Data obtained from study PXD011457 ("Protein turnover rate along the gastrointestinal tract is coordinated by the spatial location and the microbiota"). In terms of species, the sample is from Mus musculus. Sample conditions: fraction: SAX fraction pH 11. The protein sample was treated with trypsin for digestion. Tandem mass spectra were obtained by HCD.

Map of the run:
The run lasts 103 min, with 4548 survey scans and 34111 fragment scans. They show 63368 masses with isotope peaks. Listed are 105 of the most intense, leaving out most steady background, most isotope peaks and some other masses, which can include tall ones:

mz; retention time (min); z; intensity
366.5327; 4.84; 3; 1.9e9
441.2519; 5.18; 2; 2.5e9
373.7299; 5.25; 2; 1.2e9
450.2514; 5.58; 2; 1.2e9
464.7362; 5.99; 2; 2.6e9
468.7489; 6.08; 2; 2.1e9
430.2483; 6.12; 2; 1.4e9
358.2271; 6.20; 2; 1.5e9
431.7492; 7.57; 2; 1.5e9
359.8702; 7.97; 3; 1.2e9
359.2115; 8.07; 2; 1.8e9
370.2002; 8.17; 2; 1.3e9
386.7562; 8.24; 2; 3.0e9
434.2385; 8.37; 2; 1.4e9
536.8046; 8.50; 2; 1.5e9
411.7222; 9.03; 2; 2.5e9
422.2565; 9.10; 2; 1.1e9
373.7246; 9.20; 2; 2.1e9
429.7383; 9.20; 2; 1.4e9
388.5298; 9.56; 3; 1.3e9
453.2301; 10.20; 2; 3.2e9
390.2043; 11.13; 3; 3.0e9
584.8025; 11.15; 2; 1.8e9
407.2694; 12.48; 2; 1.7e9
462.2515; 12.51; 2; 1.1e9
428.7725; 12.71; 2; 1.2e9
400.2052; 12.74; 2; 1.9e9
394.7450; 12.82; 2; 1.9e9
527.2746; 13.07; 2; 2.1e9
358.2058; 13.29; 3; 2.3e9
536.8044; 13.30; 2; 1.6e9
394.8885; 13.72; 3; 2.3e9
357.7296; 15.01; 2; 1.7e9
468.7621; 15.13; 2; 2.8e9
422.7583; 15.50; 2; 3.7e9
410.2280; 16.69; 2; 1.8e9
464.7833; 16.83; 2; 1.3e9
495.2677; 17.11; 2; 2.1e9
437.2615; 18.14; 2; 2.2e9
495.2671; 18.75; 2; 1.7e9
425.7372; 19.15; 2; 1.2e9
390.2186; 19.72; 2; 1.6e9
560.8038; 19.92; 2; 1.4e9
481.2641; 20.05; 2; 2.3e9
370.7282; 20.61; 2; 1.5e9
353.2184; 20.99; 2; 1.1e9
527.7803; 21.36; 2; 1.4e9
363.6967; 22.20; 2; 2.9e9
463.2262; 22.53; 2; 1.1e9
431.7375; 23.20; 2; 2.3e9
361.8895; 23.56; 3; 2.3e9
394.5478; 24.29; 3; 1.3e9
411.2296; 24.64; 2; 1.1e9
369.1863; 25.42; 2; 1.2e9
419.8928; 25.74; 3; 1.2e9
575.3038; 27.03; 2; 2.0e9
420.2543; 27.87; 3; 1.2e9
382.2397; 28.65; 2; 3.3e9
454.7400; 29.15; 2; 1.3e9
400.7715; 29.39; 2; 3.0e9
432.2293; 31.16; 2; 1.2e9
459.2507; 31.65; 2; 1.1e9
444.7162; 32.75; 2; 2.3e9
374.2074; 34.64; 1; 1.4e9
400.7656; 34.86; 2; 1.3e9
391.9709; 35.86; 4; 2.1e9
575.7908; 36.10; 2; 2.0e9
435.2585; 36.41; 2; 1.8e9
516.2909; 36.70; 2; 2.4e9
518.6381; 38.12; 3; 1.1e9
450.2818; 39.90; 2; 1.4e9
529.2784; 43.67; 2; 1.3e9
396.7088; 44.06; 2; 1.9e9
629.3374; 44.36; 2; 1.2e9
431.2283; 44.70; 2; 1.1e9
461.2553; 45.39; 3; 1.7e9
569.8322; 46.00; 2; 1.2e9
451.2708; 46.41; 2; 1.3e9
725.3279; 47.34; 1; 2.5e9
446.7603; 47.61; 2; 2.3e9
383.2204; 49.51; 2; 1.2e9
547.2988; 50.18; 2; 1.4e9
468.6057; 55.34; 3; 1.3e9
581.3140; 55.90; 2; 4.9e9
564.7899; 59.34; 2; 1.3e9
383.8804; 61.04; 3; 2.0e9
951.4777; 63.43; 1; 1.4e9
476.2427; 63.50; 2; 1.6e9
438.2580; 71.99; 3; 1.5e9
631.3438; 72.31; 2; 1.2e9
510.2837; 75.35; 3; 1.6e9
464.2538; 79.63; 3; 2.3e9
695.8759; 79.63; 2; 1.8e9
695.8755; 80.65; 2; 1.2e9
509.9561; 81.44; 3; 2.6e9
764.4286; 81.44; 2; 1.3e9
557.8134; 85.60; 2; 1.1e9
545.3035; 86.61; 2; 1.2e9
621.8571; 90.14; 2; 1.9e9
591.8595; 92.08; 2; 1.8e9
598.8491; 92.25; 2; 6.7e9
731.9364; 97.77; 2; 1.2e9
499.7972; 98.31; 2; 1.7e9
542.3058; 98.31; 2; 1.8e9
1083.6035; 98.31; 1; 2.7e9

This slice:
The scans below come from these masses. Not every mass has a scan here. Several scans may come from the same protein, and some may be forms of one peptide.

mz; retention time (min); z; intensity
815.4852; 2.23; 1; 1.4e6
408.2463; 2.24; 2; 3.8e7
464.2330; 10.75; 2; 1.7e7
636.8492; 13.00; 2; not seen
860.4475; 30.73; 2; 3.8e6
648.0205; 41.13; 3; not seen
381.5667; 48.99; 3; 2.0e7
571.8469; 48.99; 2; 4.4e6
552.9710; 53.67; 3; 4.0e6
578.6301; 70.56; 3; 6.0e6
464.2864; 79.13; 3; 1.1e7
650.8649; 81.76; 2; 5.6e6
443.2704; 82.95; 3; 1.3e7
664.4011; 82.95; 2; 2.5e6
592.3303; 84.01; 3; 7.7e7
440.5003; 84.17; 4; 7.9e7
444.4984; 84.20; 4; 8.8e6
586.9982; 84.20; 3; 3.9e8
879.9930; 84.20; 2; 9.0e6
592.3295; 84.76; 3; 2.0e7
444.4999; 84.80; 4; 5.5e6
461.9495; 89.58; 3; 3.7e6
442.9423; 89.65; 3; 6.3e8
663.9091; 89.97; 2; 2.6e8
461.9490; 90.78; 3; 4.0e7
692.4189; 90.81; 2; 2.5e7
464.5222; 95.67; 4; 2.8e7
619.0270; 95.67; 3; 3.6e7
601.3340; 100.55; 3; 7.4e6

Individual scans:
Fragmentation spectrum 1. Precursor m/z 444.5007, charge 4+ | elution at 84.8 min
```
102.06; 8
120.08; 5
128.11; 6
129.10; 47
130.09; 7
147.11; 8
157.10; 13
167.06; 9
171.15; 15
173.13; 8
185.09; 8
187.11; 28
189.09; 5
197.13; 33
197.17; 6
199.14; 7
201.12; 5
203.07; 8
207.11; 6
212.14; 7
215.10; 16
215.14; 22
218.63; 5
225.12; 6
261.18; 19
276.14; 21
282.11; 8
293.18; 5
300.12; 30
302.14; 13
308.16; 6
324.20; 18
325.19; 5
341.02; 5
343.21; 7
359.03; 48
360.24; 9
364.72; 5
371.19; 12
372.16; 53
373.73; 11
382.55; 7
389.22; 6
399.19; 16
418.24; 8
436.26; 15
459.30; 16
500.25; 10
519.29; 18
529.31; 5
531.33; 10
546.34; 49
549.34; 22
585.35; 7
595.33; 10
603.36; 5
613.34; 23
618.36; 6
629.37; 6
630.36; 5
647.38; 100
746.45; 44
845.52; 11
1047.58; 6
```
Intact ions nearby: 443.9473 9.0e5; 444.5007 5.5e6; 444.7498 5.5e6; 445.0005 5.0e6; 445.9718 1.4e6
Interpretation: ELM[Oxidation]KLPSDVVTSVRGK - high
Source protein: Ornithine aminotransferase, mitochondrial (Oat, P29758)
Fragment matches: y_6 (647.38); b_3-H2O (372.16); y_5 (546.34); y_1-H2O (129.10); y_7 (746.45); internal PSD (300.12); y_2-NH3 (187.11); b_5-H2O (613.34); a_2 (215.14); internal M[Oxidation]K (276.14); y_6(2+) (324.20); internal DV (215.10); y_4 (459.30); internal PSDV (399.19); internal VV-CO (171.15); internal SDV (302.14); internal PS-CO (157.10); y_7(2+) (373.73); y_8 (845.52); b_4-H2O (500.25); y_3 (360.24); a_1 (102.06); internal PSD-H2O (282.11); internal VT-CO (173.13); internal PS (185.09); y_1 (147.11); internal SD (203.07); internal VV (199.14); y_3-NH3 (343.21); y_1-NH3 (130.09); internal LM[Oxidation]K (389.22); y_10 (1047.58); b_2-H2O (225.12); y_6-NH3 (630.36); internal VT (201.12); y_7-H2O(2+) (364.72); internal TS (189.09); y_5-NH3 (529.31)

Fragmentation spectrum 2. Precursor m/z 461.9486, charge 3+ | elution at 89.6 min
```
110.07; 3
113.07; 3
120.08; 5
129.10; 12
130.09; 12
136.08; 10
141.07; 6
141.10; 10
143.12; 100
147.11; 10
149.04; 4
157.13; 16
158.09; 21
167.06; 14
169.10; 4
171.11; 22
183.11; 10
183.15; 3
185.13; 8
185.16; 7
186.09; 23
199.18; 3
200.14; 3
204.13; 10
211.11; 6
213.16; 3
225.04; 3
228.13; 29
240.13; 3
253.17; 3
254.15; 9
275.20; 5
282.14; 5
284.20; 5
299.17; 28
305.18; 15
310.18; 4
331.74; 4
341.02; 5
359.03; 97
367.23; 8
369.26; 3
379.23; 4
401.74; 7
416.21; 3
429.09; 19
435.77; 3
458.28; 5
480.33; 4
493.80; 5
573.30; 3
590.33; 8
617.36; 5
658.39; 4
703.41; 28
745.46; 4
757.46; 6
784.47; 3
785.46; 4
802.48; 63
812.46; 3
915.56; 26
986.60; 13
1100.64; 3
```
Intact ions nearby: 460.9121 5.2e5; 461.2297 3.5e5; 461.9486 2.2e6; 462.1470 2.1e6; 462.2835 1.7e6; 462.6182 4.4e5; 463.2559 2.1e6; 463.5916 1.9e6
Interpretation: GLLNAIVIRE[Carbamidomethyl]TK - low
Source protein: Ornithine aminotransferase, mitochondrial (Oat, P29758), if the peptide is right
Fragment matches: a_2 (143.12); y_6 (802.48); internal LN (228.13); internal LNA (299.17); y_5 (703.41); y_7 (915.56); internal NA (186.09); b_2 (171.11); internal NA-CO (158.09); internal AI-CO (157.13); y_8 (986.60); y_1-H2O (129.10); y_1-NH3 (130.09); y_1 (147.11); y_4 (590.33); internal AI (185.13); y_6(2+) (401.74); internal IV-CO (185.16); y_8(2+) (493.80); b_3 (284.20); y_7(2+) (458.28); y_6-NH3 (785.46); internal LN-CO (200.14); internal IV (213.16); y_3-H2O (416.21); y_6-H2O (784.47); internal VIR (369.26); y_9 (1100.64); y_4-NH3 (573.30)

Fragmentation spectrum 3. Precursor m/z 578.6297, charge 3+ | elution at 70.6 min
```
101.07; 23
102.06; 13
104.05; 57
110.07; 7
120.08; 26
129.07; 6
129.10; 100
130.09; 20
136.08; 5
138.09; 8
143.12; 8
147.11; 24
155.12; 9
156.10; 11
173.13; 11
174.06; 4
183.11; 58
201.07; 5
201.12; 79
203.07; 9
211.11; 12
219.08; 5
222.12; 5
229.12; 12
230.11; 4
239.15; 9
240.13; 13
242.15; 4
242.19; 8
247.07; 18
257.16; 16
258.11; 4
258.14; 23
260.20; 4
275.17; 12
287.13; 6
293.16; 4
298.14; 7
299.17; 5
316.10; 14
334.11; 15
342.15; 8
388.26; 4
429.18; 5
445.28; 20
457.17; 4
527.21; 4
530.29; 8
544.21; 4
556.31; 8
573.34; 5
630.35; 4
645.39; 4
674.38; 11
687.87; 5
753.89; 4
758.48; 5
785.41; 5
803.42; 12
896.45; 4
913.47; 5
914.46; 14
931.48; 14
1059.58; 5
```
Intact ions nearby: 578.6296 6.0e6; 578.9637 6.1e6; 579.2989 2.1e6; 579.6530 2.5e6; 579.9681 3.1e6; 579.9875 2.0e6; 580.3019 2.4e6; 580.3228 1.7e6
Interpretation: EVMDSLKQETQGLQK - high
Source protein: Structural maintenance of chromosomes protein 4 (Smc4, Q8CG47)
Fragment matches: y_1-H2O (129.10); a_2 (201.12); imm(M) (104.05); y_1 (147.11); y_2-NH3 (258.14); imm(Q) (101.07); y_4 (445.28); y_1-NH3 (130.09); internal MD (247.07); y_2-H2O (257.16); internal MDS (334.11); y_8 (931.48); y_8-NH3 (914.46); internal MDS-H2O (316.10); a_1 (102.06); y_2 (275.17); b_2-H2O (211.11); y_7 (803.42); b_2 (229.12); y_6 (674.38); internal DS (203.07); y_5-NH3 (556.31); b_3-H2O (342.15); internal LK (242.19); y_2(2+) (138.09); y_9(2+) (530.29); internal TQG (287.13); y_12(2+) (687.87); internal QGL (299.17); internal MD-CO (219.08); y_7-H2O (785.41); y_9 (1059.58); y_8-H2O (913.47); y_5 (573.34); b_5-H2O (544.21); internal TQ (230.11); y_11(2+) (630.35); internal LQ (242.15); y_3 (388.26); internal QE (258.11); b_4-H2O (457.17)

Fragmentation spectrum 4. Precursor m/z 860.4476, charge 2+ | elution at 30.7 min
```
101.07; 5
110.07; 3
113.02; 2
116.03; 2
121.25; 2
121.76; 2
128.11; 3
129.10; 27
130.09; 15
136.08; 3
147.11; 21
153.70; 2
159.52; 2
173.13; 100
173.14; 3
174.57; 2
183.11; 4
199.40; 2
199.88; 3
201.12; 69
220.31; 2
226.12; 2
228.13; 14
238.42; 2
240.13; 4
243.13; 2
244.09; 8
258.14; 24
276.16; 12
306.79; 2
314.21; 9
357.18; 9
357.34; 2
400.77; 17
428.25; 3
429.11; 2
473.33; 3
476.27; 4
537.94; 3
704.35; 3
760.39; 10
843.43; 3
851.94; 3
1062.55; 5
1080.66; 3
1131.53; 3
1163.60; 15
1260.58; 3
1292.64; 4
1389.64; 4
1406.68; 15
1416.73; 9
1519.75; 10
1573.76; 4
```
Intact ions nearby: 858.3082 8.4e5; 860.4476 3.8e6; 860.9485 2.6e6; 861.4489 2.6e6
Interpretation: TVINETTTRNNSLEK - high
Source protein: Structural maintenance of chromosomes protein 4 (Smc4, Q8CG47)
Fragment matches: a_2 (173.13); b_2 (201.12); y_1-H2O (129.10); y_2-H2O (258.14); y_1 (147.11); y_1-NH3 (130.09); y_12 (1406.68); y_10 (1163.60); internal IN (228.13); y_2 (276.16); y_13(2+) (760.39); y_13 (1519.75); b_3 (314.21); internal INE (357.18); internal NE (244.09); y_9 (1062.55); y_4 (476.27); b_2-H2O (183.11); b_14 (1573.76); y_11 (1292.64); y_12-NH3 (1389.64); b_4 (428.25); precursor-NH3(2+) (851.94); y_6 (704.35); y_7-NH3 (843.43); internal LE (243.13)

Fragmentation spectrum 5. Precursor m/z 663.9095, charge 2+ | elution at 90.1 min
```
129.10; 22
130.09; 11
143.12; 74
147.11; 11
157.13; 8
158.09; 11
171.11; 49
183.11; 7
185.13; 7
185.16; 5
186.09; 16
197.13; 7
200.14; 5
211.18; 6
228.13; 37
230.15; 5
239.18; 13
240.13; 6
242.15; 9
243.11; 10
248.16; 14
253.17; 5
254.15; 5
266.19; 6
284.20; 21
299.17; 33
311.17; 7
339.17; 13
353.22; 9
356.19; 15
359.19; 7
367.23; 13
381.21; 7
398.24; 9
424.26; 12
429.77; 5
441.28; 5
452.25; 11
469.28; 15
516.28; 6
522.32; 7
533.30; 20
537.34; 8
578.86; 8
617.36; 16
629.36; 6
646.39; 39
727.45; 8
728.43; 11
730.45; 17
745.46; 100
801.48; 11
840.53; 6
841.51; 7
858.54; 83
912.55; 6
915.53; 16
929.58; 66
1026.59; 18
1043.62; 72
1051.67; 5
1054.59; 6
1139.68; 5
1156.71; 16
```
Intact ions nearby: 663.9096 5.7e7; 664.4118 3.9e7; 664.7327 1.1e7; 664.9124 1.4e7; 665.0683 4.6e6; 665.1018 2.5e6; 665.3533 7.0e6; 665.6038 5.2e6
Interpretation: GLLNAIVIRETK - high
Source protein: Ornithine aminotransferase, mitochondrial (Oat, P29758)
Fragment matches: y_6 (745.46); y_7 (858.54); a_2 (143.12); y_9 (1043.62); y_8 (929.58); b_2 (171.11); y_5 (646.39); internal LN (228.13); internal LNA (299.17); y_1-H2O (129.10); b_3 (284.20); y_4 (533.30); y_9-NH3 (1026.59); internal NA (186.09); y_10 (1156.71); b_5 (469.28); y_2 (248.16); y_1 (147.11); y_6-NH3 (728.43); b_5-NH3 (452.25); y_1-NH3 (130.09); internal NA-CO (158.09); b_4 (398.24); y_10(2+) (578.86); internal AI-CO (157.13); y_6-H2O (727.45); y_3-H2O (359.19); y_9(2+) (522.32); b_4-NH3 (381.21); y_7-NH3 (841.51); internal AI (185.13); y_5-NH3 (629.36); y_4-NH3 (516.28); y_7-H2O (840.53); b_3-H2O (266.19); y_8-NH3 (912.55); y_7(2+) (429.77); a_5 (441.28); internal LN-CO (200.14); y_2-H2O (230.15); y_10-NH3 (1139.68)

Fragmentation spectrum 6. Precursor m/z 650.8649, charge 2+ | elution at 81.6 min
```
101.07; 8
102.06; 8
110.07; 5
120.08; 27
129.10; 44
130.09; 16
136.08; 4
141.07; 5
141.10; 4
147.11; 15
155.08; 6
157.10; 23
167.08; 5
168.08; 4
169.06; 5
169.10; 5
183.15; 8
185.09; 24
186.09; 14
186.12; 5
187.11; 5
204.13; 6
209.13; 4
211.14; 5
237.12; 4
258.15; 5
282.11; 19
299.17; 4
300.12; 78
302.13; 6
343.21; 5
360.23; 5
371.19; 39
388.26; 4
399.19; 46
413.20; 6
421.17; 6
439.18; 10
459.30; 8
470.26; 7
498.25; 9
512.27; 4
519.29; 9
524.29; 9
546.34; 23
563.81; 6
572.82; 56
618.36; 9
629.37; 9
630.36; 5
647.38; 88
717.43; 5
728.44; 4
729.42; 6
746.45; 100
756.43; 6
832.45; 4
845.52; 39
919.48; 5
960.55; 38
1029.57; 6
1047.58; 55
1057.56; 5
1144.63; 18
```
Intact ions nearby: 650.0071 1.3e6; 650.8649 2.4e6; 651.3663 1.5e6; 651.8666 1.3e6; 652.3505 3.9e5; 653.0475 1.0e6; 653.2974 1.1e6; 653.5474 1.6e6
Against scan 1, the neutral mass is about 474.26 Da lighter. Shared peaks include that scan's y_1, y_3, y_4, y_5, y_6, y_7, y_8 and y_10.
Interpretation: [Carbamyl]-LPSDVVTSVRGK - fairly high
Source protein: Ornithine aminotransferase, mitochondrial (Oat, P29758)
Fragment matches: y_7 (746.45); y_6 (647.38); internal PSD (300.12); y_11(2+) (572.82); y_10 (1047.58); internal PSDV (399.19); a_1 (129.10); y_8 (845.52); y_9 (960.55); internal PS (185.09); b_1 (157.10); y_5 (546.34); internal PSD-H2O (282.11); y_11 (1144.63); y_1-NH3 (130.09); y_1 (147.11); internal PSDVV (498.25); y_10(2+) (524.29); y_4 (459.30); y_10-H2O (1029.57); y_2 (204.13); internal SDV (302.13); y_11-H2O(2+) (563.81); y_7-NH3 (729.42); y_6-NH3 (630.36); internal PS-H2O (167.08); y_2-NH3 (187.11); y_3 (360.23); y_3-NH3 (343.21); y_2-H2O (186.12); y_7-H2O (728.44)

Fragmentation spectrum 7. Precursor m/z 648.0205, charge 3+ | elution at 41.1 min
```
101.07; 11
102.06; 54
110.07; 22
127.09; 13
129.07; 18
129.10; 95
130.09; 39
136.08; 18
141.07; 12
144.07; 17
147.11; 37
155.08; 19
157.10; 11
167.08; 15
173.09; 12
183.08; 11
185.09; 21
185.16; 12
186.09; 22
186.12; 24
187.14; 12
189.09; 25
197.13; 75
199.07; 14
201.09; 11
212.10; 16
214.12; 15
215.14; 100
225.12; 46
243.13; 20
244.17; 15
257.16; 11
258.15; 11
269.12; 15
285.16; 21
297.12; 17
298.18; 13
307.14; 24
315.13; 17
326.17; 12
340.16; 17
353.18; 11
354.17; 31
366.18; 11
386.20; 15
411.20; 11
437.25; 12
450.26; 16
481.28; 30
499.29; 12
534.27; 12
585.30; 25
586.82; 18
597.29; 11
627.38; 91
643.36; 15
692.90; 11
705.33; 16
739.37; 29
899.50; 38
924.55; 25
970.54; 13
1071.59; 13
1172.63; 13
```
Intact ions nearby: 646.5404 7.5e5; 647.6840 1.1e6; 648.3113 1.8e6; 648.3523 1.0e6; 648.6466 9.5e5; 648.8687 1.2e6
Interpretation: ELEANVLTTAPDRKQQK picked at isotope +1 - high
Source protein: Structural maintenance of chromosomes protein 4 (Smc4, Q8CG47)
Fragment matches: a_2 (215.14); y_1-H2O (129.10); a_1 (102.06); b_2-H2O (225.12); y_1-NH3 (130.09); y_7 (899.50); y_1 (147.11); b_3-H2O (354.17); internal ANV (285.16); b_2 (243.13); y_10(2+) (586.82); internal EAN (315.13); internal EAN-H2O (297.12); y_7(2+) (450.26); y_3-NH3 (386.20); y_11(2+) (643.36); y_9 (1071.59); y_8 (970.54); y_10 (1172.63); y_2-NH3 (258.15); imm(Q) (101.07); y_2-H2O (257.16); y_12(2+) (692.90)

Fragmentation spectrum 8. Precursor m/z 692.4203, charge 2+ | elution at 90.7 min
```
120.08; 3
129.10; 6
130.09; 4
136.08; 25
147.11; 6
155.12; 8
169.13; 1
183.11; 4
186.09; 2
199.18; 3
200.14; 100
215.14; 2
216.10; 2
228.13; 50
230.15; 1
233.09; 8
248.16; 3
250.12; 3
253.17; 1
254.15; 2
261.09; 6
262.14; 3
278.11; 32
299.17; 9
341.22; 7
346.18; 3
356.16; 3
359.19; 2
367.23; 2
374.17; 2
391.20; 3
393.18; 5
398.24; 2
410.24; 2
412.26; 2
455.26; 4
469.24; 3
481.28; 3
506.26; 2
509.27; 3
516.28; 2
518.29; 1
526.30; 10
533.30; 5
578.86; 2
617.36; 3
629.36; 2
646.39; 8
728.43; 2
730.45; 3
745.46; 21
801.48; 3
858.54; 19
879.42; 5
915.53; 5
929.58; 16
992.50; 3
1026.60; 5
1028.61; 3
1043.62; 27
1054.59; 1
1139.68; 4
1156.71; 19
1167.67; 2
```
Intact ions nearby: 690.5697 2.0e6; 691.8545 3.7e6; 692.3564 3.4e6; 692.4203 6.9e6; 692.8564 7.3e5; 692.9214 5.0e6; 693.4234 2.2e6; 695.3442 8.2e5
Relative to scan 5, the neutral mass is about 57.02 Da heavier. The peaks in common include that scan's y_4, y_5, y_6, y_7, y_8, y_9, y_10 and y_10(2+). Shifted by that mass: that scan's b_2 to 228.13, b_3 to 341.22, b_4 to 455.26, b_5 to 526.30.
Interpretation: [Carbamidomethyl]-GLLNAIVIRETK - medium
Source protein: Ornithine aminotransferase, mitochondrial (Oat, P29758), if the peptide is right
Fragment matches: a_2 (200.14); b_2 (228.13); y_9 (1043.62); y_6 (745.46); y_10 (1156.71); y_7 (858.54); y_8 (929.58); b_5 (526.30); internal LNA (299.17); y_5 (646.39); b_3 (341.22); y_1-H2O (129.10); y_1 (147.11); y_9-NH3 (1026.60); y_4 (533.30); b_4 (455.26); y_1-NH3 (130.09); y_10-NH3 (1139.68); y_2 (248.16); b_5-NH3 (509.27); internal NA (186.09); y_10(2+) (578.86); internal NAIV (398.24); y_6-NH3 (728.43); y_4-NH3 (516.28); internal LLNA (412.26); y_5-NH3 (629.36); y_3-H2O (359.19); y_2-H2O (230.15)

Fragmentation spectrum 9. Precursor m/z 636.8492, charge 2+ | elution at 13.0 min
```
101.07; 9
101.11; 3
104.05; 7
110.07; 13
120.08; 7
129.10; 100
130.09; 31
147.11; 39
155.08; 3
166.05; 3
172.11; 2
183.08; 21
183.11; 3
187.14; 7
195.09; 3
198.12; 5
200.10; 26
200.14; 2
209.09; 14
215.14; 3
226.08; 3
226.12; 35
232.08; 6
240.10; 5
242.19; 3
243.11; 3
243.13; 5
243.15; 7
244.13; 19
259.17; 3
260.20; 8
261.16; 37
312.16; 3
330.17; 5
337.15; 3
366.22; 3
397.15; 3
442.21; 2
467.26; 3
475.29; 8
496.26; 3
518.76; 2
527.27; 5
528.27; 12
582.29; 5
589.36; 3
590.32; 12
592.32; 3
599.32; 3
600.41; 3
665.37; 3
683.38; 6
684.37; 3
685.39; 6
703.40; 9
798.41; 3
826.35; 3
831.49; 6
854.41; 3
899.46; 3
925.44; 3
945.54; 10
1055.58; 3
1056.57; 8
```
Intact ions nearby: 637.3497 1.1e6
Interpretation: AQQNKLDTINK - high
Source protein: Structural maintenance of chromosomes protein 4 (Smc4, Q8CG47)
Fragment matches: y_1-H2O (129.10); y_1 (147.11); y_2 (261.16); y_1-NH3 (130.09); b_2 (200.10); b_2-NH3 (183.08); y_2-NH3 (244.13); y_5 (590.32); y_8 (945.54); imm(Q) (101.07); y_6 (703.40); y_9-NH3 (1056.57); y_4 (475.29); internal TI-CO (187.14); y_2-H2O (243.15); y_7 (831.49); b_6 (683.38); y_6-H2O (685.39); internal LDT (330.17); internal TI (215.14); b_6-H2O (665.37); internal KL (242.19); b_7 (798.41); internal QN (243.11); b_8 (899.46); internal LDT-H2O (312.16); y_10-H2O(2+) (592.32); imm(K) (101.11); a_2 (172.11); b_4 (442.21)

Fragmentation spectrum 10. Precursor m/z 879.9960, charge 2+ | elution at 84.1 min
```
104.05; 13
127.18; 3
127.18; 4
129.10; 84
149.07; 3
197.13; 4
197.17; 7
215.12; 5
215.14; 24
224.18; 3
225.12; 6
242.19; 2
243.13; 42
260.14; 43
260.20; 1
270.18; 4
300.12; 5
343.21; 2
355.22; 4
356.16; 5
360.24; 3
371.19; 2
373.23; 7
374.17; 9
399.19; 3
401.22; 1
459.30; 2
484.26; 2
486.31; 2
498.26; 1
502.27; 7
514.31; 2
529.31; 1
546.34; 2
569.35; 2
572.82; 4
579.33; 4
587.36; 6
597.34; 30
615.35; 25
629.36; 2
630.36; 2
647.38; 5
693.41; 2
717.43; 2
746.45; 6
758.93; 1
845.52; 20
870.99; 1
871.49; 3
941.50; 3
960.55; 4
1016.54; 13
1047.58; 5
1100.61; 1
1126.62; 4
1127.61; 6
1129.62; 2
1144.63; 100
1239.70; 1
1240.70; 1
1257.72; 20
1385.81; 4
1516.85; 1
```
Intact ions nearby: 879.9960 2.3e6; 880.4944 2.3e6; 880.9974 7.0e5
Compared with scan 1, this peptide measures about 16.00 Da lighter. Recurring here: that scan's y_3, y_4, y_5, y_6, y_7, y_8 and y_10.
Interpretation: ELMKLPSDVVTSVRGK - high
Source protein: Ornithine aminotransferase, mitochondrial (Oat, P29758)
Fragment matches: y_11 (1144.63); y_1-H2O (129.10); internal MK (260.14); b_2 (243.13); b_5-H2O (597.34); b_5 (615.35); a_2 (215.14); y_12 (1257.72); y_8 (845.52); imm(M) (104.05); b_3 (374.17); internal LMK (373.23); b_4 (502.27); b_2-H2O (225.12); y_7 (746.45); y_11-NH3 (1127.61); a_5 (587.36); y_10 (1047.58); b_3-H2O (356.16); y_6 (647.38); internal PSD (300.12); y_11-H2O (1126.62); y_11(2+) (572.82); y_13 (1385.81); y_9 (960.55); internal PSDV (399.19); y_3 (360.24); precursor-H2O(2+) iso1 (871.49); y_5 (546.34); b_4-H2O (484.26); y_13(2+) (693.41); internal KL (242.19); y_6-NH3 (630.36); internal LMKL (486.31); y_12(2+) (629.36); y_4 (459.30); y_3-NH3 (343.21); y_14(2+) (758.93); y_14 (1516.85); y_12-NH3 (1240.70); y_5-NH3 (529.31); y_12-H2O (1239.70); precursor-H2O(2+) (870.99); internal PSDVV (498.26)

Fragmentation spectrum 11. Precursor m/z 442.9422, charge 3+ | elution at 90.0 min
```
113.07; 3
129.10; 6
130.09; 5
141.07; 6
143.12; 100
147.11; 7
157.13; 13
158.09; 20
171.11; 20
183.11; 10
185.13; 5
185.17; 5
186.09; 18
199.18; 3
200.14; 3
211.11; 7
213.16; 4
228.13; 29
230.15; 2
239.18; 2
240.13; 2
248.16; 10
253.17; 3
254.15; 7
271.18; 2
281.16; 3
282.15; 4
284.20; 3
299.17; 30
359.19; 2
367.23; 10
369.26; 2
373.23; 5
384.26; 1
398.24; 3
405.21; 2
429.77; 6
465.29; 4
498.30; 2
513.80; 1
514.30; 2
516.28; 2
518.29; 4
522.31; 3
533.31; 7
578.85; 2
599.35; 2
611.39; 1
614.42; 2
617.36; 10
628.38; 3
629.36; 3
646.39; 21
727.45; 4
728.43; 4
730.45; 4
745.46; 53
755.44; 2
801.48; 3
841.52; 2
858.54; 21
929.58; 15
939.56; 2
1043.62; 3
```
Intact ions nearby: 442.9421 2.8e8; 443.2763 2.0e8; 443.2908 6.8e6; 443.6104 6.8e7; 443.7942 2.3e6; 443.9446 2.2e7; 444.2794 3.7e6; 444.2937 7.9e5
The same neutral mass as scan 5, in a different charge state and at about the same time. Shared peaks include that scan's y_5, y_6, y_7, y_7(2+), y_8, y_9, y_9(2+) and y_10(2+).
Interpretation: GLLNAIVIRETK - high
Source protein: Ornithine aminotransferase, mitochondrial (Oat, P29758)
Fragment matches: a_2 (143.12); y_6 (745.46); internal LNA (299.17); internal LN (228.13); y_7 (858.54); y_5 (646.39); internal NA-CO (158.09); b_2 (171.11); internal NA (186.09); y_8 (929.58); internal AI-CO (157.13); y_2 (248.16); y_4 (533.31); y_1 (147.11); y_1-H2O (129.10); y_7(2+) (429.77); y_6(2+) (373.23); y_1-NH3 (130.09); internal IV-CO (185.17); internal AI (185.13); y_6-NH3 (728.43); y_8(2+) (465.29); y_6-H2O (727.45); internal IV (213.16); internal LN-CO (200.14); y_9(2+) (522.31); y_9 (1043.62); b_4 (398.24); y_5-NH3 (629.36); b_3 (284.20); y_5-H2O (628.38); internal VIR (369.26); y_3-H2O (359.19); y_4-NH3 (516.28); y_7-NH3 (841.52); internal VIRE (498.30); y_10(2+) (578.85); y_2-H2O (230.15); y_9-NH3(2+) iso1 (514.30); y_9-NH3(2+) (513.80)

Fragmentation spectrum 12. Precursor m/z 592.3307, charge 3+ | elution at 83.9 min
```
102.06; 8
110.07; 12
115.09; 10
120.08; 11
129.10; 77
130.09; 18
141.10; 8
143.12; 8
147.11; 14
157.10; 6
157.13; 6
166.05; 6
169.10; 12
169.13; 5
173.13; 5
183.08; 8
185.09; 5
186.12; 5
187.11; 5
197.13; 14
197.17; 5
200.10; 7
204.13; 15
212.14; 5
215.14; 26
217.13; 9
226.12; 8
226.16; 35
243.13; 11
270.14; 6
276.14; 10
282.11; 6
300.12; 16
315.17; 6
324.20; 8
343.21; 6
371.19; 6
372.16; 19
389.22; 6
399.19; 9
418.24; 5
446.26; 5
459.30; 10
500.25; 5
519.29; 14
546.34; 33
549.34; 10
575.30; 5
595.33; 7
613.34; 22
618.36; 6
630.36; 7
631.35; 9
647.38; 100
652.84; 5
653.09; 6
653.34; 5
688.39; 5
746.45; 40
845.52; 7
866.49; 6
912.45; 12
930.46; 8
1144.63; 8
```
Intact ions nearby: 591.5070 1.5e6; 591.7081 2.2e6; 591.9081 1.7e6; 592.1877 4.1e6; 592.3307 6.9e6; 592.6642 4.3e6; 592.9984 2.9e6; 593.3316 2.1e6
Same neutral mass as scan 1, in a different charge state. The peaks in common include scan 1's y_1, y_4, y_5, y_6, y_6(2+), y_7 and y_8.
Interpretation: ELM[Oxidation]KLPSDVVTSVRGK - high
Source protein: Ornithine aminotransferase, mitochondrial (Oat, P29758)
Fragment matches: y_6 (647.38); y_1-H2O (129.10); y_7 (746.45); y_5 (546.34); a_2 (215.14); b_5-H2O (613.34); b_3-H2O (372.16); y_1-NH3 (130.09); internal PSD (300.12); y_2 (204.13); y_1 (147.11); b_8-H2O (912.45); b_2 (243.13); internal M[Oxidation]K (276.14); y_4 (459.30); internal PSDV (399.19); b_5 (631.35); y_11 (1144.63); a_1 (102.06); b_8 (930.46); y_6(2+) (324.20); y_6-NH3 (630.36); y_8 (845.52); internal PS-CO (157.10); internal LM[Oxidation]K (389.22); y_3-NH3 (343.21); internal PSD-H2O (282.11); b_4-H2O (500.25); y_2-H2O (186.12); y_2-NH3 (187.11); internal PS (185.09)

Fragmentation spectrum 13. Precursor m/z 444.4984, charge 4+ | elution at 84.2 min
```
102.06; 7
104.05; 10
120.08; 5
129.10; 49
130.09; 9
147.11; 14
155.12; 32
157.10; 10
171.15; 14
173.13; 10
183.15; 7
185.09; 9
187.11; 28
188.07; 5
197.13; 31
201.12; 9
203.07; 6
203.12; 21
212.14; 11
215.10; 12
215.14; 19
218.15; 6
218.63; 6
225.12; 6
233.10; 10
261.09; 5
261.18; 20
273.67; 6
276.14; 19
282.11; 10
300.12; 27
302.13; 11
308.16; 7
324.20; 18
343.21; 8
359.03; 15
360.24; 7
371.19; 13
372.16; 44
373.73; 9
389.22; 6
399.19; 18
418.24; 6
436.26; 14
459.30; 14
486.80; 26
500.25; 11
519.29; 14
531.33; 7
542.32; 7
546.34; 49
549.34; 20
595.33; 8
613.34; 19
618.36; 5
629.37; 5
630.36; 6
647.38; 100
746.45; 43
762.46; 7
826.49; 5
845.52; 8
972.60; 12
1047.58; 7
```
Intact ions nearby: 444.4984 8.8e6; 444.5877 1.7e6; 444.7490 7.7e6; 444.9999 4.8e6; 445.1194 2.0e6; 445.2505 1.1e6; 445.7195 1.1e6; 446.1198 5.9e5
The same neutral mass as scan 12, at another charge and at about the same time. The peaks in common include that scan's y_1, y_4, y_5, y_6, y_6(2+), y_7 and y_8.
Interpretation: ELM[Oxidation]KLPSDVVTSVRGK - high
Source protein: Ornithine aminotransferase, mitochondrial (Oat, P29758)
Fragment matches: y_6 (647.38); y_5 (546.34); y_1-H2O (129.10); b_3-H2O (372.16); y_7 (746.45); y_2-NH3 (187.11); internal PSD (300.12); b_5-H2O (613.34); internal M[Oxidation]K (276.14); a_2 (215.14); internal PSDV (399.19); y_6(2+) (324.20); y_1 (147.11); y_4 (459.30); internal DV (215.10); internal SDV (302.13); b_4-H2O (500.25); internal VT-CO (173.13); imm(M) (104.05); internal PSD-H2O (282.11); internal PS-CO (157.10); y_7(2+) (373.73); y_1-NH3 (130.09); internal PS (185.09); internal VT (201.12); y_3-NH3 (343.21); y_8 (845.52); a_1 (102.06); y_10 (1047.58); y_3 (360.24); b_2-H2O (225.12); y_5(2+) (273.67); internal LM[Oxidation]K (389.22); internal SD (203.07); y_6-NH3 (630.36)

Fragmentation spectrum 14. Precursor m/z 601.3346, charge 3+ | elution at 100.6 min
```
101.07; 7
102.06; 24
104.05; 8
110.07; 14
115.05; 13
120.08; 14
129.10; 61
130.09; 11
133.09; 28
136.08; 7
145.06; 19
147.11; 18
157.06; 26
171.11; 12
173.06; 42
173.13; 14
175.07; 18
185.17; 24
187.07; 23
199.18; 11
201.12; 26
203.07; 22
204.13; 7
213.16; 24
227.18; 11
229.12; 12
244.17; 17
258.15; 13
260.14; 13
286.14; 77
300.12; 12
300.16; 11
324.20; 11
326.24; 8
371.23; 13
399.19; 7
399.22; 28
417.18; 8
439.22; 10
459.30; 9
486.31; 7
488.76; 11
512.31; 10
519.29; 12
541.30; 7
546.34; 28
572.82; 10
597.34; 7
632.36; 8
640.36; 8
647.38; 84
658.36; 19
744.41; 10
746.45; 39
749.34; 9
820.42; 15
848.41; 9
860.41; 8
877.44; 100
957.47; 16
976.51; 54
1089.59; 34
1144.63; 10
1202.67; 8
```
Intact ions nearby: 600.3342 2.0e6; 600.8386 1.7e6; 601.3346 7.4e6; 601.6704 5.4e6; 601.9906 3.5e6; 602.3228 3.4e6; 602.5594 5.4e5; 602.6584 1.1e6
Against scan 10, this peptide measures about 43.00 Da heavier. Recurring here: scan 10's y_4, y_5, y_6, y_7, y_11 and y_11(2+). Moved by the same mass: that scan's b_2 to 286.14, b_3 to 417.18, b_5 to 658.36.
Interpretation: [Carbamyl]-ELMKLPSDVVTSVRGK - fairly high
Source protein: Ornithine aminotransferase, mitochondrial (Oat, P29758)
Fragment matches: y_6 (647.38); b_2 (286.14); y_1-H2O (129.10); b_1 (173.06); y_7 (746.45); y_5 (546.34); imm(E) (102.06); a_1 (145.06); b_5 (658.36); y_1 (147.11); b_8 (957.47); a_2 (258.15); internal PSD (300.12); y_6(2+) (324.20); y_1-NH3 (130.09); y_11 (1144.63); y_11(2+) (572.82); y_4 (459.30); b_3 (417.18); imm(M) (104.05); y_2 (204.13); internal LMKL (486.31); internal PSDV (399.19)

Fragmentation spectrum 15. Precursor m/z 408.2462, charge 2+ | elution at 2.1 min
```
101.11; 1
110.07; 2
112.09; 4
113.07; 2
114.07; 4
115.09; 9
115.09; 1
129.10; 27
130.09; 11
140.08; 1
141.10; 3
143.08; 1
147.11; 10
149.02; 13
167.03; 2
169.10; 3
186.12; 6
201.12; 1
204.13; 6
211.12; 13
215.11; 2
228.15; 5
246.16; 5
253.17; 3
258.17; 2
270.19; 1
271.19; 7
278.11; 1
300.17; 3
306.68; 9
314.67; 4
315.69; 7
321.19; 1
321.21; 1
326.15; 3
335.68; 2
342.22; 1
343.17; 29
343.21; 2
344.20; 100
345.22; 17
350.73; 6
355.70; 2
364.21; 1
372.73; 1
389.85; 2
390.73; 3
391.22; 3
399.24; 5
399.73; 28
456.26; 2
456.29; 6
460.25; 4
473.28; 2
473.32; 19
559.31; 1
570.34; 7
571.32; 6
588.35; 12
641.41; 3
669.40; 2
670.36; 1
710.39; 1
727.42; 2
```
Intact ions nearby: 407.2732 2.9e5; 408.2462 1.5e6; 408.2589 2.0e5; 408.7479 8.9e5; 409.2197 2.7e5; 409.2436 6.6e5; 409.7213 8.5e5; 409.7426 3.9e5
Interpretation: ARDLRGK - high
Source protein: Large ribosomal subunit protein uL29 (Rpl35, Q6ZWV7)
Fragment matches: b_3 (343.17); precursor-NH3(2+) (399.73); y_1-H2O (129.10); y_4 (473.32); b_2-NH3 (211.12); y_5 (588.35); y_1-NH3 (130.09); y_1 (147.11); b_5(2+) (306.68); y_5-H2O (570.34); y_5-NH3 (571.32); y_2 (204.13); y_2-H2O (186.12); y_4-NH3 (456.29); precursor-H2O(2+) (399.24); b_2 (228.15); imm(R-NH3) (112.09); b_3-NH3 (326.15); y_3-NH3 (343.21); y_6-NH3 (727.42); b_4 (456.26); y_6(2+) (372.73); y_6-NH3(2+) (364.21); imm(K) (101.11)

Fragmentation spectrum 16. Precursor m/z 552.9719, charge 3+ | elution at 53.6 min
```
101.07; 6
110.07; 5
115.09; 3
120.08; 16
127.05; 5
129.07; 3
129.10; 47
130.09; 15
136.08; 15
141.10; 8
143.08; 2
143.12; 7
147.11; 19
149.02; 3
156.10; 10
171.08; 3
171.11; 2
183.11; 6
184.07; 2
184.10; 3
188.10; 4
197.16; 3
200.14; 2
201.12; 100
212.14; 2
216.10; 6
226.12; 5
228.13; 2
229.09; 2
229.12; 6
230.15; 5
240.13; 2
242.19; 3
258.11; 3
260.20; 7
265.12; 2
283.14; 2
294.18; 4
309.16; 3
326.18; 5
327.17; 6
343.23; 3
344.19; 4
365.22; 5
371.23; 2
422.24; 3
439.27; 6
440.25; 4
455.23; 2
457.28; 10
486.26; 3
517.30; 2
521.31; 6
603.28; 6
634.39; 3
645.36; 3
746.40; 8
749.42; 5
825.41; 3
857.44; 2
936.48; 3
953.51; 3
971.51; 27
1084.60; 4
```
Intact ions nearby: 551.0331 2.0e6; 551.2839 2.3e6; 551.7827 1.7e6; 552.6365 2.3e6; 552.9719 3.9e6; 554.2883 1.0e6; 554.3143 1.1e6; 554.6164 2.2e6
Interpretation: DINTKLPQTQQELK picked at isotope +1 - high
Source protein: Structural maintenance of chromosomes protein 4 (Smc4, Q8CG47)
Fragment matches: a_2 (201.12); y_1-H2O (129.10); y_8 (971.51); y_1 (147.11); y_1-NH3 (130.09); internal INTK (457.28); y_6 (746.40); y_2 (260.20); internal PQT (327.17); internal NT (216.10); b_2 (229.12); imm(Q) (101.07); internal NTK-H2O (326.18); internal PQ (226.12); internal TK (230.15); internal NTK (344.19); internal LPQT (440.25); internal NT-CO (188.10); y_9 (1084.60); internal TKL (343.23); y_8-H2O (953.51); y_5 (645.36); y_8(2+) (486.26); internal QE (258.11); internal PQT-H2O (309.16); y_2-H2O (242.19); y_3-H2O (371.23); internal IN-CO (200.14); y_4 (517.30); y_7-NH3 (857.44); internal IN (228.13); internal TK-H2O (212.14); internal PQTQ (455.23)

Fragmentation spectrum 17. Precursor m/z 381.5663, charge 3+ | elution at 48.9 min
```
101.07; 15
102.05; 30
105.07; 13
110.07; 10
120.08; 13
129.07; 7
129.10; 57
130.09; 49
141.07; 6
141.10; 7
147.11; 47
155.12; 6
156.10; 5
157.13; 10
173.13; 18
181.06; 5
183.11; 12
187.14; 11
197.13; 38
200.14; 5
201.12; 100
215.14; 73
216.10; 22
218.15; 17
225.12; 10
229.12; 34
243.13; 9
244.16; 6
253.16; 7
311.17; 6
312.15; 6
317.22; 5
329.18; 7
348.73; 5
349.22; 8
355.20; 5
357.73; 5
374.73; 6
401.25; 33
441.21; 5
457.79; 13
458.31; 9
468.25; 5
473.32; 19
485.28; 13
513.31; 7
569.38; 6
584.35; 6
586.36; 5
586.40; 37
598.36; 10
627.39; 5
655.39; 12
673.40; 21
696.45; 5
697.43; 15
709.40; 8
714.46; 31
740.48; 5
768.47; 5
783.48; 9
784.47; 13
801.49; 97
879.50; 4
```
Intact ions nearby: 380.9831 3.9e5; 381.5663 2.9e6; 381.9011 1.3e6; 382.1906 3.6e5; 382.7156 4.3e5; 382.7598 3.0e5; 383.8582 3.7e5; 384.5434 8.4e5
Interpretation: VELSQLRVAK - high
Source protein: Large ribosomal subunit protein uL29 (Rpl35, Q6ZWV7)
Fragment matches: a_2 (201.12); y_7 (801.49); internal EL-CO (215.14); y_1-H2O (129.10); y_1-NH3 (130.09); y_1 (147.11); y_5 (586.40); b_2 (229.12); y_7(2+) (401.25); y_6 (714.46); imm(E) (102.05); internal SQ (216.10); y_4 (473.32); y_2 (218.15); y_6-NH3 (697.43); imm(Q) (101.07); y_7-NH3 (784.47); y_8(2+) (457.79); internal SQLR (485.28); internal EL-H2O (225.12); internal EL (243.13); y_7-H2O (783.48); y_6-NH3(2+) (349.22); y_9-H2O(2+) (513.31); internal LSQ (329.18); internal LSQ-H2O (311.17); y_5-NH3 (569.38); y_3 (317.22); y_6(2+) (357.73); y_2-H2O (200.14)

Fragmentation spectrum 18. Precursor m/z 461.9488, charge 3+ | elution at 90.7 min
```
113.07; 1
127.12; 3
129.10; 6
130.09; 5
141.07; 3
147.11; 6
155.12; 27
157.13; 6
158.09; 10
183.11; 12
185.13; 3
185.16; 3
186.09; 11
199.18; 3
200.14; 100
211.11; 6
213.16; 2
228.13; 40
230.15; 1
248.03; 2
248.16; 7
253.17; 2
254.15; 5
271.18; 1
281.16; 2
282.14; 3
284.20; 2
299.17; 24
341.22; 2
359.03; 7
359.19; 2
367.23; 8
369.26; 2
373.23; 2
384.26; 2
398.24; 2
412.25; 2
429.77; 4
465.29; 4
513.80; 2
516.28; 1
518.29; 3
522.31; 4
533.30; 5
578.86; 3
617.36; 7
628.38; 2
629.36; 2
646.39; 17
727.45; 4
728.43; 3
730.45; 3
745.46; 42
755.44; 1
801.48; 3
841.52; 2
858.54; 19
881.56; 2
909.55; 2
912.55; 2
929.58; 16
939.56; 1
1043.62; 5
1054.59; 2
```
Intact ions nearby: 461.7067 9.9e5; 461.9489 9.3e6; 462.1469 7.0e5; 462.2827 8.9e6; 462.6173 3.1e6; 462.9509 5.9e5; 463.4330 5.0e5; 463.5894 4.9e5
Relative to scan 11, the neutral mass is about 57.02 Da heavier. Shared peaks include that scan's y_6(2+), y_7, y_7(2+), y_8, y_8(2+), y_9, y_9(2+) and y_10(2+). Moved by the same mass: scan 11's b_2 to 228.13, b_3 to 341.22.
Interpretation: [Carbamidomethyl]-GLLNAIVIRETK - medium
Source protein: Ornithine aminotransferase, mitochondrial (Oat, P29758), if the peptide is right
Fragment matches: a_2 (200.14); y_6 (745.46); b_2 (228.13); internal LNA (299.17); y_7 (858.54); y_5 (646.39); y_8 (929.58); internal NA (186.09); internal NA-CO (158.09); y_2 (248.16); y_1-H2O (129.10); internal AI-CO (157.13); y_1 (147.11); y_9 (1043.62); y_4 (533.30); y_1-NH3 (130.09); y_9(2+) (522.31); y_8(2+) (465.29); y_7(2+) (429.77); y_6-H2O (727.45); internal IV-CO (185.16); y_6-NH3 (728.43); internal AI (185.13); y_10(2+) (578.86); y_6(2+) (373.23); internal IV (213.16); b_3 (341.22); y_5-NH3 (629.36); internal NAIV (398.24); internal VIR (369.26); y_7-NH3 (841.52); y_5-H2O (628.38); internal AIV (284.20); y_3-H2O (359.19); internal LLNA (412.25); y_9-NH3(2+) (513.80); y_8-NH3 (912.55); y_2-H2O (230.15); y_4-NH3 (516.28)

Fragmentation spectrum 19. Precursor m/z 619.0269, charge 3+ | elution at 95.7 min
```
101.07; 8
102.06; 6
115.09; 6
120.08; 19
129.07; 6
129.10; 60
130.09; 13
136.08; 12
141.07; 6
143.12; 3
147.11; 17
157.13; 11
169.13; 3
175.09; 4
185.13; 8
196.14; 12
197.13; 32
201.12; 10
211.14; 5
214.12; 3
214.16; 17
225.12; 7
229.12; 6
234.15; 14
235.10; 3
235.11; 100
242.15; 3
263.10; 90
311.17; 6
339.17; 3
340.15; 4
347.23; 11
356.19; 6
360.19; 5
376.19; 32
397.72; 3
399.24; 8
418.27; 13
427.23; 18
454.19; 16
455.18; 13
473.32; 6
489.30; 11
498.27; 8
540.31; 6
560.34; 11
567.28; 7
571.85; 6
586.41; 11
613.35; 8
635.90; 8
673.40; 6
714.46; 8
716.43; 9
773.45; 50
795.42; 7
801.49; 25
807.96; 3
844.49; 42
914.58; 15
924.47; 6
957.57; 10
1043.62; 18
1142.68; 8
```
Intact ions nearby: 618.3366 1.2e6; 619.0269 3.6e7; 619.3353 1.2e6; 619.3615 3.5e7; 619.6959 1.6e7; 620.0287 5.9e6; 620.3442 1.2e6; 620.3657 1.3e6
Compared with scan 17, the neutral mass is about 712.38 Da heavier. Recurring here: scan 17's y_1, y_4, y_5, y_6 and y_7.
Interpretation: QLDDLKVELSQLRVAK - high
Source protein: Large ribosomal subunit protein uL29 (Rpl35, Q6ZWV7)
Fragment matches: y_1-H2O (129.10); y_7 (801.49); y_9 (1043.62); a_2 (214.16); y_1 (147.11); b_4-H2O (454.19); y_8 (914.58); b_4-NH3 (455.18); y_1-NH3 (130.09); y_5 (586.41); y_2-NH3 (201.12); precursor-NH3(3+) (613.35); y_11(2+) (635.90); y_10 (1142.68); a_1 (101.07); y_6 (714.46); b_2-NH3 (225.12); b_5-H2O (567.28); b_7-NH3 (795.42); b_8-NH3 (924.47); imm(E) (102.06); y_10(2+) (571.85); y_4 (473.32); b_3-NH3 (340.15); b_7-H2O(2+) (397.72); b_3-H2O (339.17); b_2 (242.15)

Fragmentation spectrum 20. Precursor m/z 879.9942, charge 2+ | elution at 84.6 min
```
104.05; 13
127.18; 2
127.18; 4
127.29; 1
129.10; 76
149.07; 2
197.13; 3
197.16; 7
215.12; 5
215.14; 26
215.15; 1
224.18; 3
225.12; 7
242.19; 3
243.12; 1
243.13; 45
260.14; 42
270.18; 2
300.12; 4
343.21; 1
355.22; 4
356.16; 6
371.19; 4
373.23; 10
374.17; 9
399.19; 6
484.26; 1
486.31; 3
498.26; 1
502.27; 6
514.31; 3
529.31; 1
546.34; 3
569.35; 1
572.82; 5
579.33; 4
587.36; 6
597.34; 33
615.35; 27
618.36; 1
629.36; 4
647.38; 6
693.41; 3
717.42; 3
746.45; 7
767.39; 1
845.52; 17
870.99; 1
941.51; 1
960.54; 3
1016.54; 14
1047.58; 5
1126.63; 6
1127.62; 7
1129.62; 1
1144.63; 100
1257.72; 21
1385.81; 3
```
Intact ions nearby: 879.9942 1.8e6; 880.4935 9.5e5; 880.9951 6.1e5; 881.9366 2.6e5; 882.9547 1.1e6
The same precursor as scan 10. The peaks in common include that scan's y_9, y_10, y_11, y_11(2+), y_12, y_12(2+), y_13 and y_13(2+).
Interpretation: ELMKLPSDVVTSVRGK - high
Source protein: Ornithine aminotransferase, mitochondrial (Oat, P29758)
Fragment matches: y_11 (1144.63); y_1-H2O (129.10); b_2 (243.13); internal MK (260.14); b_5-H2O (597.34); b_5 (615.35); a_2 (215.14); y_12 (1257.72); y_8 (845.52); imm(M) (104.05); internal LMK (373.23); b_3 (374.17); y_7 (746.45); b_2-H2O (225.12); y_11-H2O (1126.63); y_6 (647.38); b_3-H2O (356.16); b_4 (502.27); a_5 (587.36); internal PSDV (399.19); y_11(2+) (572.82); y_10 (1047.58); internal PSD (300.12); y_12(2+) (629.36); y_9 (960.54); y_13 (1385.81); y_5 (546.34); y_13(2+) (693.41); internal KL (242.19); internal LMKL (486.31); y_3-NH3 (343.21); precursor-H2O(2+) (870.99); b_4-H2O (484.26); y_5-NH3 (529.31); internal PSDVV (498.26)

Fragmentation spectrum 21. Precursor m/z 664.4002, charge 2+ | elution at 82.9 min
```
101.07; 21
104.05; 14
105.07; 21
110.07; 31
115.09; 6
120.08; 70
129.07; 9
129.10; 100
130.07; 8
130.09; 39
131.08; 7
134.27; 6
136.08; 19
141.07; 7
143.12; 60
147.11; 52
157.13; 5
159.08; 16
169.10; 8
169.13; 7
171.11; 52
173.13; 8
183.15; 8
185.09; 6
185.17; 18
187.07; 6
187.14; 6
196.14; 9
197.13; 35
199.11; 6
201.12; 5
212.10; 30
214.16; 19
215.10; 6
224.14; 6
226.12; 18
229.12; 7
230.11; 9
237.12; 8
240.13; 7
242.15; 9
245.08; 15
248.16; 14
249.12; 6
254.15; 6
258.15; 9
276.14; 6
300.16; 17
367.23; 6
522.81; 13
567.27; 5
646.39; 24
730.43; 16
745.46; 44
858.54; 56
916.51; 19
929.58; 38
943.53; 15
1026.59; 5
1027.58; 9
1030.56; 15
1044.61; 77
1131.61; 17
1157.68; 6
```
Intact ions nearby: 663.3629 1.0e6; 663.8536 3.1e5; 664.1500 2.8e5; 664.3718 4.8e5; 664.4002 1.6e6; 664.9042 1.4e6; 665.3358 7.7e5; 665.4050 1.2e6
Against scan 11, this peptide measures about 0.98 Da heavier. Shared peaks include that scan's b_2, y_1, y_2, y_5, y_6, y_7 and y_8. Moved by the same mass, divided by the ion's charge: that scan's y_9 to 1044.61, y_9(2+) to 522.81.
Interpretation: GLLN[Deamidated]AIVIRETK - high
Source protein: Ornithine aminotransferase, mitochondrial (Oat, P29758)
Fragment matches: y_1-H2O (129.10); y_9 (1044.61); a_2 (143.12); y_7 (858.54); b_2 (171.11); y_1 (147.11); y_6 (745.46); y_1-NH3 (130.09); y_8 (929.58); y_5 (646.39); internal LN[Deamidated]A (300.16); internal N[Deamidated]A-CO (159.08); y_2 (248.16); y_9(2+) (522.81); y_9-NH3 (1027.58); internal LN[Deamidated] (229.12); internal N[Deamidated]A (187.07); y_10 (1157.68); internal LN[Deamidated]-CO (201.12); y_9-H2O (1026.59)

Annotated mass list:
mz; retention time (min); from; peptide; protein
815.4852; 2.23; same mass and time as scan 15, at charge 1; ARDLRGK; Rpl35
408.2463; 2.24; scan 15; ARDLRGK; Rpl35
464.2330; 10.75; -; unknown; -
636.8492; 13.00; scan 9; AQQNKLDTINK; Smc4
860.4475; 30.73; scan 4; TVINETTTRNNSLEK; Smc4
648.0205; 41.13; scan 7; ELEANVLTTAPDRKQQK picked at isotope +1; Smc4
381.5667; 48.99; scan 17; VELSQLRVAK; Rpl35
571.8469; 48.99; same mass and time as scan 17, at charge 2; VELSQLRVAK; Rpl35
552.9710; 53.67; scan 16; DINTKLPQTQQELK picked at isotope +1; Smc4
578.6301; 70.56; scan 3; EVMDSLKQETQGLQK; Smc4
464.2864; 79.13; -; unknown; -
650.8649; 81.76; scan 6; [Carbamyl]-LPSDVVTSVRGK; Oat
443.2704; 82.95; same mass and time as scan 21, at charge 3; GLLN[Deamidated]AIVIRETK; Oat
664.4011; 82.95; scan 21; GLLN[Deamidated]AIVIRETK; Oat
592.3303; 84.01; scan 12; ELM[Oxidation]KLPSDVVTSVRGK; Oat
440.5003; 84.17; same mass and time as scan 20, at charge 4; ELMKLPSDVVTSVRGK; Oat
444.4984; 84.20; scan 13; ELM[Oxidation]KLPSDVVTSVRGK; Oat
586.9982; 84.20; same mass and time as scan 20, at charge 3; ELMKLPSDVVTSVRGK; Oat
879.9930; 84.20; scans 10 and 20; ELMKLPSDVVTSVRGK; Oat
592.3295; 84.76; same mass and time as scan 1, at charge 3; ELM[Oxidation]KLPSDVVTSVRGK; Oat
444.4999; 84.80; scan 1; ELM[Oxidation]KLPSDVVTSVRGK; Oat
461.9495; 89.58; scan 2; GLLNAIVIRE[Carbamidomethyl]TK (uncertain); Oat, if the peptide is right
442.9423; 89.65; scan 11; GLLNAIVIRETK; Oat
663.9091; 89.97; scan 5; GLLNAIVIRETK; Oat
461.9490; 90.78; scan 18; [Carbamidomethyl]-GLLNAIVIRETK (uncertain); Oat, if the peptide is right
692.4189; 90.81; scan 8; [Carbamidomethyl]-GLLNAIVIRETK (uncertain); Oat, if the peptide is right
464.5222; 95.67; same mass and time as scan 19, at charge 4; QLDDLKVELSQLRVAK; Rpl35
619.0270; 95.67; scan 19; QLDDLKVELSQLRVAK; Rpl35
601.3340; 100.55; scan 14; [Carbamyl]-ELMKLPSDVVTSVRGK; Oat

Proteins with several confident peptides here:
- Scans 1, 5, 6, 10, 11, 12, 13, 14, 20 and 21: 3 peptides of Ornithine aminotransferase, mitochondrial (Oat, P29758). These scans cover residues 359-386 of its 439 residues. Scans 2, 8 and 18 may belong here too.
- Scans 3, 4, 7, 9 and 16: 5 peptides of Structural maintenance of chromosomes protein 4 (Smc4, Q8CG47). These scans cover residues 435-449, 460-474, 541-554, 839-855 and 899-909 of its 1286 residues.
- Scans 15, 17 and 19: 3 peptides of Large ribosomal subunit protein uL29 (Rpl35, Q6ZWV7). These scans cover residues 6-12 and 20-35 of its 123 residues.